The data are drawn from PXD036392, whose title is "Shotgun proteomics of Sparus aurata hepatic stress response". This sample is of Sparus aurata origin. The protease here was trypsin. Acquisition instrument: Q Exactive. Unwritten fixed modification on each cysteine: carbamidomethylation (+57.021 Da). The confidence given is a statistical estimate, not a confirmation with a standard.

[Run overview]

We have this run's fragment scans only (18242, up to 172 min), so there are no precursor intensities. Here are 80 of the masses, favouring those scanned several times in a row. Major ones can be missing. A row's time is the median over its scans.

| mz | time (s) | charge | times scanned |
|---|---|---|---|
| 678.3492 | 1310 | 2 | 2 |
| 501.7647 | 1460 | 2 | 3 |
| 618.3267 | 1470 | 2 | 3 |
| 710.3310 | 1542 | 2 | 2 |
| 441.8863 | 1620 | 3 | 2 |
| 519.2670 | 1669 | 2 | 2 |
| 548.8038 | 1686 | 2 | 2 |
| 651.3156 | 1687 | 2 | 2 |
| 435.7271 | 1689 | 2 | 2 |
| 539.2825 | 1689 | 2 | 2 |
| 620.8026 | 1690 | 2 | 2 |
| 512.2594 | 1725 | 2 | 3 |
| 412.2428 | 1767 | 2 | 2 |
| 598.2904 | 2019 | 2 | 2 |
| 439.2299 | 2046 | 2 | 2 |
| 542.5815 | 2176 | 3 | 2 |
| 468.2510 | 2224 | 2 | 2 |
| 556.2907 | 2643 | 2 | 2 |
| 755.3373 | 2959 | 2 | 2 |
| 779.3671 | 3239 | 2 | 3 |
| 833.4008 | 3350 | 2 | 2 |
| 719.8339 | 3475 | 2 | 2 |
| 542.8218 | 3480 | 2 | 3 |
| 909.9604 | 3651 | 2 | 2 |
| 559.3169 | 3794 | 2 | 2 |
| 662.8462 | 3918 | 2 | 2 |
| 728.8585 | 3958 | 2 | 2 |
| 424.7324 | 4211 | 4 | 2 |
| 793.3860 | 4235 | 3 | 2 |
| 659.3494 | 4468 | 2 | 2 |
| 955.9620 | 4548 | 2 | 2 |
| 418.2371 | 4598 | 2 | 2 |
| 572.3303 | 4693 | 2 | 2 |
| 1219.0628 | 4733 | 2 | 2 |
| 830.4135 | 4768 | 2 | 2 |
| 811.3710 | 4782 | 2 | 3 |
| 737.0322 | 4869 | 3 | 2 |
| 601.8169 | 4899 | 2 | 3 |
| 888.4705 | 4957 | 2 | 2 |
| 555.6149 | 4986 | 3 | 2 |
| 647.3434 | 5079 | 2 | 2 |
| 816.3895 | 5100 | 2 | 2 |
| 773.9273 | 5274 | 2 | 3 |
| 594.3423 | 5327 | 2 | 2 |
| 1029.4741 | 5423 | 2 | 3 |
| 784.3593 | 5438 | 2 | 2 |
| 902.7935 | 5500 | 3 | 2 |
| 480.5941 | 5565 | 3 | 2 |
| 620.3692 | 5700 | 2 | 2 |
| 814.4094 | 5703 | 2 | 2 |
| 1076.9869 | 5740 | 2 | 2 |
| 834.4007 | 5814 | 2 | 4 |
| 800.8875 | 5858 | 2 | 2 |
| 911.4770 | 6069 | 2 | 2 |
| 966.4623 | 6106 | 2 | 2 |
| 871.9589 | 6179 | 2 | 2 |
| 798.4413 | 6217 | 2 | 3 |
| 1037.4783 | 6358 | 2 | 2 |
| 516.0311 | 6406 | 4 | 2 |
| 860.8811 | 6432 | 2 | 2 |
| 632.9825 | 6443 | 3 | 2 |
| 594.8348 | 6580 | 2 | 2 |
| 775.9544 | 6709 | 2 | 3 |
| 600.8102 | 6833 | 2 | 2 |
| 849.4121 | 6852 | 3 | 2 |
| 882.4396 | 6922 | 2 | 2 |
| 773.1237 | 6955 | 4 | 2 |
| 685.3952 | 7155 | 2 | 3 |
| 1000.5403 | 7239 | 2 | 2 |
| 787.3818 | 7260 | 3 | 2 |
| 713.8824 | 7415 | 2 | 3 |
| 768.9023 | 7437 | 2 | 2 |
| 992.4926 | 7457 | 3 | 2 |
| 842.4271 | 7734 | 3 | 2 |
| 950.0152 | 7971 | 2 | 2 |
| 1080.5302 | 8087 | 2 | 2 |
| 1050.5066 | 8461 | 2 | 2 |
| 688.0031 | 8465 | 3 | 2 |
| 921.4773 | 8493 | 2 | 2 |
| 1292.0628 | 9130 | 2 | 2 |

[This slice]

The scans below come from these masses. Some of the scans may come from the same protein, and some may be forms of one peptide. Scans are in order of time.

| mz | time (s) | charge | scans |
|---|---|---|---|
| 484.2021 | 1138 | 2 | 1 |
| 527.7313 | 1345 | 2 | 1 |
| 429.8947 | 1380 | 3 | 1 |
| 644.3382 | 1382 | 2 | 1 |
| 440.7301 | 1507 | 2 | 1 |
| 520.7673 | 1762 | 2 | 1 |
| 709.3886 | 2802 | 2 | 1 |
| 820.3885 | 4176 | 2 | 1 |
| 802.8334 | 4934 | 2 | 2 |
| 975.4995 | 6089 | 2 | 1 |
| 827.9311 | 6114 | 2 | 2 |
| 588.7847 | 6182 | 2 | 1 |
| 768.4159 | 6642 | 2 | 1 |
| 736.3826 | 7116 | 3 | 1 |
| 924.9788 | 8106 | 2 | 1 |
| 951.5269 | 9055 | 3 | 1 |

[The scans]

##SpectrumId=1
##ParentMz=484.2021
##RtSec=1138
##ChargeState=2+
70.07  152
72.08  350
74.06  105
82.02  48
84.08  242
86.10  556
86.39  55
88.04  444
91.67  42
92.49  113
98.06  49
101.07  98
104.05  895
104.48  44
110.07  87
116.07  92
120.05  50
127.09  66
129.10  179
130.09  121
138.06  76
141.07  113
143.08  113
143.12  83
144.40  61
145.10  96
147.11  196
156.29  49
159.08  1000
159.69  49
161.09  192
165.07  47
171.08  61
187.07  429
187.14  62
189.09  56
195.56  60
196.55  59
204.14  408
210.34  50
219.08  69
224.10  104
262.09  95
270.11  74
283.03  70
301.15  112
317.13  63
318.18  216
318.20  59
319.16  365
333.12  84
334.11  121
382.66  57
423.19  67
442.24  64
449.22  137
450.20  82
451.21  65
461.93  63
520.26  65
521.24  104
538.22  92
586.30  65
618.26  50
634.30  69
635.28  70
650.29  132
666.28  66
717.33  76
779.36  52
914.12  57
Candidate peptides:
#1 DAM[+15.9949]NAMNGK: 99%
Protein: Cold inducible RNA binding protein a (cirbpa, A0A671WTP3)
Annotated peaks: 147.11 -> y1, 204.14 -> y2, 318.18 -> y3, 449.22 -> y4, 520.26 -> y5, 634.30 -> y6, 187.07 -> b2, 334.11 -> b3, 129.10 -> y1-H2O, 130.09 -> y1-NH3, 301.15 -> y3-NH3, 717.33 -> y7-CH4SO, 382.66 -> y7-NH3^2+, 270.11 -> b3-CH4SO, 88.04 -> a1, 159.08 -> a2, 219.08 -> internal-AM[+15.9949], 262.09 -> internal-M[+15.9949]N, 317.13 -> internal-NAM, 333.12 -> internal-AM[+15.9949]N, 84.08 -> K-NH3 immonium, 104.05 -> M immonium

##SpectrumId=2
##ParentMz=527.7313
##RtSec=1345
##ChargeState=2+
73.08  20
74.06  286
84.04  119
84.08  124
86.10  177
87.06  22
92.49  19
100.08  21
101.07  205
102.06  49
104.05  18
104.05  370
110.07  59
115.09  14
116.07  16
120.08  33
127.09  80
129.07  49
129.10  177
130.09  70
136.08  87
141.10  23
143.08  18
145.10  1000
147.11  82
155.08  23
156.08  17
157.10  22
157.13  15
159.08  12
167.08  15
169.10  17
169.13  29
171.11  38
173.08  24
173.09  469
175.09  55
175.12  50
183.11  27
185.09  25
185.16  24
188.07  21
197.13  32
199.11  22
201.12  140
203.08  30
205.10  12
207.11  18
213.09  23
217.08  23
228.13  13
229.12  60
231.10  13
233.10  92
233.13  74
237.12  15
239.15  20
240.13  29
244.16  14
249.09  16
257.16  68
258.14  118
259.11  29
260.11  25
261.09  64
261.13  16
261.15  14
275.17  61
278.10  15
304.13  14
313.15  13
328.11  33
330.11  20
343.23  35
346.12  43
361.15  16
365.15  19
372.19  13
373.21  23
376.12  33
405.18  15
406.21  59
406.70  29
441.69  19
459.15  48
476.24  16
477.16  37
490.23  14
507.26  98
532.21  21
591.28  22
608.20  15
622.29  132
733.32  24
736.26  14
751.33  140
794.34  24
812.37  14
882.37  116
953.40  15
Candidate peptides:
#1 TAMEDTMQK: 99%
Protein: UMP-CMP kinase (CMPK1, A0A671WXY1)
Annotated peaks: 147.11 -> y1, 275.17 -> y2, 406.21 -> y3, 507.26 -> y4, 622.29 -> y5, 751.33 -> y6, 882.37 -> y7, 441.69 -> y7^2+, 953.40 -> y8, 173.09 -> b2, 304.13 -> b3, 129.10 -> y1-H2O, 130.09 -> y1-NH3, 257.16 -> y2-H2O, 258.14 -> y2-NH3, 490.23 -> y4-NH3, 733.32 -> y6-H2O, 155.08 -> b2-H2O, 74.06 -> a1, 145.10 -> a2, 175.09 -> internal-AM-CO, 203.08 -> internal-AM, 205.10 -> internal-TM-CO, 217.08 -> internal-DT, 233.10 -> internal-TM, 260.11 -> internal-MQ, 261.09 -> internal-ME, 328.11 -> internal-EDT-H2O, 346.12 -> internal-EDT, 361.15 -> internal-TMQ, 376.12 -> internal-MED, 477.16 -> internal-MEDT, 84.04 -> E-H2O immonium, 84.08 -> K-NH3 immonium, 101.07 -> Q immonium, 102.06 -> E immonium, 104.05 -> M immonium

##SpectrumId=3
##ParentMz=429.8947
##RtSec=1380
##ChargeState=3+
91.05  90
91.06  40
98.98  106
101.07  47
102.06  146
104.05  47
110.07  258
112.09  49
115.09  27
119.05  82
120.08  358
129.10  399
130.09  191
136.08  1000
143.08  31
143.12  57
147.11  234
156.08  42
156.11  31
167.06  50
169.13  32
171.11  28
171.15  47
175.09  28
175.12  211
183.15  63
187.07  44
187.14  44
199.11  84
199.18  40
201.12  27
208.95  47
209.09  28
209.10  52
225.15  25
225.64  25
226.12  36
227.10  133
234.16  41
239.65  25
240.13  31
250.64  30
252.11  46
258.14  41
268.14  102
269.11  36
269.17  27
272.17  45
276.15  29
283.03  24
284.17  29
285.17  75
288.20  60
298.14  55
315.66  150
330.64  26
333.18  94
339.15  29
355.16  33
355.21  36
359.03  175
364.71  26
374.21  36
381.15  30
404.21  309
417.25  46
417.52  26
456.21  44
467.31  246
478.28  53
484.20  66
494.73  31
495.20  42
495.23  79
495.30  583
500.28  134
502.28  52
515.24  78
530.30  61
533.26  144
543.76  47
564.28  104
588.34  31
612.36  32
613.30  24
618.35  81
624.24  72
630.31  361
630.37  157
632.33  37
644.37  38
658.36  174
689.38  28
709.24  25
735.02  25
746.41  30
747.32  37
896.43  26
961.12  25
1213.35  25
Candidate peptides:
#1 QRPLYPEAGEK: 99%
Protein: Cell division control protein 42 homolog (cdc42l, A0A671YAL5)
Annotated peaks: 147.11 -> y1, 276.15 -> y2, 333.18 -> y3, 404.21 -> y4, 533.26 -> y5, 630.31 -> y6, 315.66 -> y6^2+, 285.17 -> b2, 495.30 -> b4, 658.36 -> b5, 129.10 -> y1-H2O, 130.09 -> y1-NH3, 258.14 -> y2-H2O, 515.24 -> y5-H2O, 268.14 -> b2-NH3, 478.28 -> b4-NH3, 101.07 -> a1, 467.31 -> a4, 630.37 -> a5, 187.07 -> internal-GE, 199.11 -> internal-PE-CO, 209.09 -> internal-PE-H2O, 227.10 -> internal-PE, 298.14 -> internal-PEA, 355.16 -> internal-PEAG, 374.21 -> internal-PLY, 484.20 -> internal-PEAGE, 530.30 -> internal-RPLY, 102.06 -> E immonium, 112.09 -> R-NH3 immonium, 136.08 -> Y immonium

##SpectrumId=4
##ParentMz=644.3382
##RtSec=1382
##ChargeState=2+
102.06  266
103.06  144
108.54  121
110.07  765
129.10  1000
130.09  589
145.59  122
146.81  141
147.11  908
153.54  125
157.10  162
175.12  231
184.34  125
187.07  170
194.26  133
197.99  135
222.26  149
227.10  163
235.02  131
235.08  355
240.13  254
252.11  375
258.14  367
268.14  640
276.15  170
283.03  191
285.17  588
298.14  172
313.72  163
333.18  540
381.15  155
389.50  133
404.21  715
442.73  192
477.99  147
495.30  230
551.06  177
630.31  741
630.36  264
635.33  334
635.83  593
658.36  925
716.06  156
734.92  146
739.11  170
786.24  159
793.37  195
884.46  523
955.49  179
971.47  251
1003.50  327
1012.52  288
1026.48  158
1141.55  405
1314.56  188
Same neutral mass as scan 3, in a different charge state and at about the same time. The peaks in common include that scan's b2, b4, b5, y1, y2, y3, y4 and y6.
Candidate peptides:
#1 QRPLYPEAGEK: 99%
Protein: Cell division control protein 42 homolog (cdc42l, A0A671YAL5)
Annotated peaks: 147.11 -> y1, 276.15 -> y2, 333.18 -> y3, 404.21 -> y4, 630.31 -> y6, 793.37 -> y7, 1003.50 -> y9, 285.17 -> b2, 495.30 -> b4, 658.36 -> b5, 884.46 -> b7, 442.73 -> b7^2+, 955.49 -> b8, 1012.52 -> b9, 1141.55 -> b10, 129.10 -> y1-H2O, 130.09 -> y1-NH3, 258.14 -> y2-H2O, 268.14 -> b2-NH3, 635.33 -> precursor-H2O^2+, 635.83 -> precursor-NH3^2+, 187.07 -> internal-GE, 227.10 -> internal-PE, 298.14 -> internal-PEA, 102.06 -> E immonium

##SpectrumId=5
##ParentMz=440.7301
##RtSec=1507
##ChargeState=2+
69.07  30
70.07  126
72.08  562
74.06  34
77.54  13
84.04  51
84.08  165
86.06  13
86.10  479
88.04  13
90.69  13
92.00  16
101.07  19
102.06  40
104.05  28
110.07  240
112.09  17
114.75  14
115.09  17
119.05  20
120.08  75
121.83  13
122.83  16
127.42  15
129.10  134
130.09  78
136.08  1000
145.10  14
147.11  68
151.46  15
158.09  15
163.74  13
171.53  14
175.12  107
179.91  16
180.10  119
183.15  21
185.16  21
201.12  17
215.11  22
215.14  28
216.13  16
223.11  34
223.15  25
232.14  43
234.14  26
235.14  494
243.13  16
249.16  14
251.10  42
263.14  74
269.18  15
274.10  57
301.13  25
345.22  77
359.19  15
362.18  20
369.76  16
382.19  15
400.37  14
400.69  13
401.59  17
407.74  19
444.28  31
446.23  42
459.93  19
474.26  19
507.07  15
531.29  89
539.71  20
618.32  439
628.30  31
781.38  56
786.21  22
Candidate peptides:
#1 VYSGEIGR: 99%
Protein: NADPH--cytochrome P450 reductase (POR, A0A671WZZ0)
Annotated peaks: 175.12 -> y1, 232.14 -> y2, 345.22 -> y3, 474.26 -> y4, 531.29 -> y5, 618.32 -> y6, 781.38 -> y7, 263.14 -> b2, 158.09 -> y1-NH3, 215.11 -> y2-NH3, 382.19 -> y7-H2O^2+, 235.14 -> a2, 215.14 -> internal-EI-CO, 223.11 -> internal-YS-CO, 243.13 -> internal-EI, 251.10 -> internal-YS, 274.10 -> internal-SGE, 72.08 -> V immonium, 84.04 -> E-H2O immonium, 86.10 -> L/I immonium, 102.06 -> E immonium, 112.09 -> R-NH3 immonium, 136.08 -> Y immonium

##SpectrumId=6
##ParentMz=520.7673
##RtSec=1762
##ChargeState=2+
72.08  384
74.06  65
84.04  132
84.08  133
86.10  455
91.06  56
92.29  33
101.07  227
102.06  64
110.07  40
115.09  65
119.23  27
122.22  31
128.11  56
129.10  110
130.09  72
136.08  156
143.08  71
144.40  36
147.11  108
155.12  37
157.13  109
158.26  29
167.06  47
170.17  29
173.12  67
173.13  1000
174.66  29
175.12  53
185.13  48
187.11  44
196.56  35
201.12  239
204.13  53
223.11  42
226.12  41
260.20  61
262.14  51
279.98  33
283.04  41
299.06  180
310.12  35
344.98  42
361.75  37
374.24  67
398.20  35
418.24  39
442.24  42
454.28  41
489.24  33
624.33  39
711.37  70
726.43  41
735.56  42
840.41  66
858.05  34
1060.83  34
Candidate peptides:
#1 TVESSYNLK: 99%
Protein: Caspase-6 (CASP6, A0A671WS89)
Annotated peaks: 147.11 -> y1, 260.20 -> y2, 374.24 -> y3, 624.33 -> y5, 711.37 -> y6, 840.41 -> y7, 201.12 -> b2, 129.10 -> y1-H2O, 130.09 -> y1-NH3, 74.06 -> a1, 173.13 -> a2, 72.08 -> V immonium, 84.04 -> E-H2O immonium, 84.08 -> K-NH3 immonium, 86.10 -> L/I immonium, 102.06 -> E immonium, 136.08 -> Y immonium

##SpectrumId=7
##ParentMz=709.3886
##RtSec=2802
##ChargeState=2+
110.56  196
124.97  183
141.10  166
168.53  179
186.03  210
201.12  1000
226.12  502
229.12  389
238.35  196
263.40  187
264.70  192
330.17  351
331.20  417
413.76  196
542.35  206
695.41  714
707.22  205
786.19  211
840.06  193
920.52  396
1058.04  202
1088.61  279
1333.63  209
Candidate peptides:
#1 DITPAPQPAPVPSK: 90%
Protein: Calpastatin (cast, A0A671UB59)
Annotated peaks: 331.20 -> y3, 695.41 -> y7, 920.52 -> y9, 1088.61 -> y11, 229.12 -> b2, 330.17 -> b3, 201.12 -> a2, 226.12 -> internal-PQ

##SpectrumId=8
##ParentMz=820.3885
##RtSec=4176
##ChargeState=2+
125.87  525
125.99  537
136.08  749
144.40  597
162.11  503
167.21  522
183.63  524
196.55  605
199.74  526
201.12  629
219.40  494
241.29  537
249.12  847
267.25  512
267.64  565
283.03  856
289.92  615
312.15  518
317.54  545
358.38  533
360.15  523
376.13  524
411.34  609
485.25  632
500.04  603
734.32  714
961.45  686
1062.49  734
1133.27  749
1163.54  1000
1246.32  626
Candidate peptides:
#1 ISEFTTNLAEEEEK: 90%
Protein: Myosin-9 (MYH9, A0A671YF98)
Annotated peaks: 734.32 -> y6, 961.45 -> y8, 1062.49 -> y9, 1163.54 -> y10, 201.12 -> b2, 312.15 -> b3-H2O

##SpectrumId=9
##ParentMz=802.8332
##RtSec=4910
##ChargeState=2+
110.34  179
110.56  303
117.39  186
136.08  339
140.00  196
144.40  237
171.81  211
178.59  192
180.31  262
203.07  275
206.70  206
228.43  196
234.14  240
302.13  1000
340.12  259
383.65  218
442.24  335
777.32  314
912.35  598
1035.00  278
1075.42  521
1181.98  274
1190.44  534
Candidate peptides: not identified

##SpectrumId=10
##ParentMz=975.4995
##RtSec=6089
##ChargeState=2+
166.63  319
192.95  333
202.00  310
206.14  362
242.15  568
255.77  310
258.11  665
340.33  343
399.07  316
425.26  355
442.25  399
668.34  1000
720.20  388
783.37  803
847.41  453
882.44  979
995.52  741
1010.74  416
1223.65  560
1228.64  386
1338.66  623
Candidate peptides:
#1 LQQELDDLLVDQDHLR: 99%
Protein: Myosin-9 (MYH9, A0A671YF98)
Annotated peaks: 425.26 -> y3, 668.34 -> y5, 783.37 -> y6, 882.44 -> y7, 995.52 -> y8, 1338.66 -> y11, 242.15 -> b2, 258.11 -> internal-QE

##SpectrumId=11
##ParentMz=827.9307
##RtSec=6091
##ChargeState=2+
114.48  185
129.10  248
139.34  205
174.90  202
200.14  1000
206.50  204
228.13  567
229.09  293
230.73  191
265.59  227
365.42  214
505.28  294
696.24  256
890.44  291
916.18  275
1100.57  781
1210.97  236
Candidate peptides:
#1 NLVNNPLAQADWATK: 90%
Protein: Myosin-9 (MYH9, A0A671YF98)
Annotated peaks: 505.28 -> y4, 890.44 -> y8, 1100.57 -> y10, 228.13 -> b2, 129.10 -> y1-H2O, 200.14 -> a2, 229.09 -> internal-NN

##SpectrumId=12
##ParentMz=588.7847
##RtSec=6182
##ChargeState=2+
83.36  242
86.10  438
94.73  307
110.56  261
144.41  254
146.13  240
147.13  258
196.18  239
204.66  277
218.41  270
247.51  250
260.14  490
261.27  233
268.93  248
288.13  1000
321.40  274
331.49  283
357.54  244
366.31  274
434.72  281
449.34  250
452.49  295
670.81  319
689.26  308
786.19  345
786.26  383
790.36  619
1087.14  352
Candidate peptides:
#1 TWVPWMNSR: 90%
Protein: 6-phosphofructo-2-kinase/fructose-2, 6-bisphosphatase (Q9YGX7)
Annotated peaks: 790.36 -> y6, 288.13 -> b2, 260.14 -> a2

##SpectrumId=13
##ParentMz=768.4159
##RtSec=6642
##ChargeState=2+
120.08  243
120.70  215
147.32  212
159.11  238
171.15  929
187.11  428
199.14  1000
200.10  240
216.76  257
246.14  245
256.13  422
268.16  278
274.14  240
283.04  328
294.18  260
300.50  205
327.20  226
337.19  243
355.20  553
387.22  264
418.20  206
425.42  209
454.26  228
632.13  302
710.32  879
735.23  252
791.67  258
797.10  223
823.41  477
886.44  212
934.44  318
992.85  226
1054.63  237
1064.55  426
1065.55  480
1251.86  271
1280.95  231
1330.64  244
Candidate peptides:
#1 VVSSVLQLGNMNFK: 90%
Protein: Myosin-9 (MYH9, A0A671YF98)
Annotated peaks: 294.18 -> y2, 710.32 -> y6, 823.41 -> y7, 1064.55 -> y9, 199.14 -> b2, 934.44 -> y8-NH3, 268.16 -> b3-H2O, 355.20 -> b4-H2O, 454.26 -> b5-H2O, 171.15 -> a2, 159.11 -> internal-VS-CO, 187.11 -> internal-VS, 256.13 -> internal-VSS-H2O, 274.14 -> internal-VSS, 387.22 -> internal-SSVL, 120.08 -> F immonium, 1065.55 -> y9 isotope

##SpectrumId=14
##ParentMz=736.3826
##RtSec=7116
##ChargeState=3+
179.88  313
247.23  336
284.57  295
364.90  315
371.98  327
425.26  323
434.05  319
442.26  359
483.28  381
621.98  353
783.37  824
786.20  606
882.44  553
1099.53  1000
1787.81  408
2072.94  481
Compared with scan 10, this peptide measures about 257.14 Da heavier. Shared peaks include that scan's y3, y6 and y7.
Candidate peptides:
#1 TRLQQELDDLLVDQDHLR: 60%
Protein: Myosin-9 (MYH9, A0A671YF98), if the peptide is right
Annotated peaks: 425.26 -> y3, 783.37 -> y6, 882.44 -> y7, 1099.53 -> b9

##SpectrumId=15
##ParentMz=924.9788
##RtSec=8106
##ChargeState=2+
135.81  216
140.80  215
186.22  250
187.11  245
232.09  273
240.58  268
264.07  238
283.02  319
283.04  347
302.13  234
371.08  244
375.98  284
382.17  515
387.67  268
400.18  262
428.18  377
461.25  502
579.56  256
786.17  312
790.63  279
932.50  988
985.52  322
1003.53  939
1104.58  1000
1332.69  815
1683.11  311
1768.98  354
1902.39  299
Candidate peptides:
#1 VSSGSVDITAPLNFWAGK: 90%
Protein: Aldehyde dehydrogenase 9 family, member A1b (aldh9a1b, A0A671UQF3)
Annotated peaks: 461.25 -> y4, 932.50 -> y8, 1003.53 -> y9, 1104.58 -> y10, 1332.69 -> y12, 187.11 -> b2, 400.18 -> b5-H2O, 232.09 -> internal-SSG, 302.13 -> internal-SVD

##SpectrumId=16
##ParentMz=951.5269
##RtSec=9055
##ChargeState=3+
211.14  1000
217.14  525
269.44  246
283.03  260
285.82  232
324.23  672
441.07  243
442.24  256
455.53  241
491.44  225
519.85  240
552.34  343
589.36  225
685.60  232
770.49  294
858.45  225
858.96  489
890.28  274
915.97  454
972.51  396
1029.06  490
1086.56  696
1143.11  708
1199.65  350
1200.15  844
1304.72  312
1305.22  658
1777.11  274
Candidate peptides:
#1 MLPILLDLLDSNSEMELRPLTGLLR: 90%
Protein: Plakophilin 3b (LOC115579851, A0A671UC39)
Annotated peaks: 858.45 -> y15^2+, 915.97 -> y16^2+, 972.51 -> y17^2+, 1029.06 -> y18^2+, 1086.56 -> y19^2+, 1143.11 -> y20^2+, 1199.65 -> y21^2+, 1304.72 -> y23^2+, 217.14 -> a2, 324.23 -> internal-LPI, 552.34 -> internal-PILLD, 1200.15 -> y21^2+ isotope, 1305.22 -> y23^2+ isotope

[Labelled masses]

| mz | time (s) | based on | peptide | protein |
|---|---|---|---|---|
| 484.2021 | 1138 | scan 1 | DAM[+15.9949]NAMNGK | cirbpa |
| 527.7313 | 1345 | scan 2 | TAMEDTMQK | CMPK1 |
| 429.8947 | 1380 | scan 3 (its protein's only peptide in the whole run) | QRPLYPEAGEK | cdc42l (rests on one peptide) |
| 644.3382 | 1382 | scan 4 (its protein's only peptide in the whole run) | QRPLYPEAGEK | cdc42l (rests on one peptide) |
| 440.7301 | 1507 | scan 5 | VYSGEIGR | POR |
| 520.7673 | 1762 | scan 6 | TVESSYNLK | CASP6 |
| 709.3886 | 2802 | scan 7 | DITPAPQPAPVPSK | cast |
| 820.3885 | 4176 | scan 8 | ISEFTTNLAEEEEK | MYH9 |
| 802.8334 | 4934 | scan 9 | unknown | - |
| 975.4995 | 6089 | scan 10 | LQQELDDLLVDQDHLR | MYH9 |
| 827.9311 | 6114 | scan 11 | NLVNNPLAQADWATK | MYH9 |
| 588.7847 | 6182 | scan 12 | TWVPWMNSR | 6-phosphofructo-2-kinase/fructose-2, 6-bisphosphatase (Q9YGX7) |
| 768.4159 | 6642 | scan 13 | VVSSVLQLGNMNFK | MYH9 |
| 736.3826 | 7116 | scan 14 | TRLQQELDDLLVDQDHLR (uncertain) | MYH9, if the peptide is right |
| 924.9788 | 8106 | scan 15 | VSSGSVDITAPLNFWAGK | aldh9a1b |
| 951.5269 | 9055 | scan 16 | MLPILLDLLDSNSEMELRPLTGLLR | Plakophilin 3b (A0A671UC39) |

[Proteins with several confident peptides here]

- Scans 8, 10, 11 and 13: 4 peptides of Myosin-9 (MYH9, A0A671YF98). These scans cover residues 13-27, 343-356, 1010-1023 and 1422-1437 of its 1961 residues. Scan 14 may belong here too.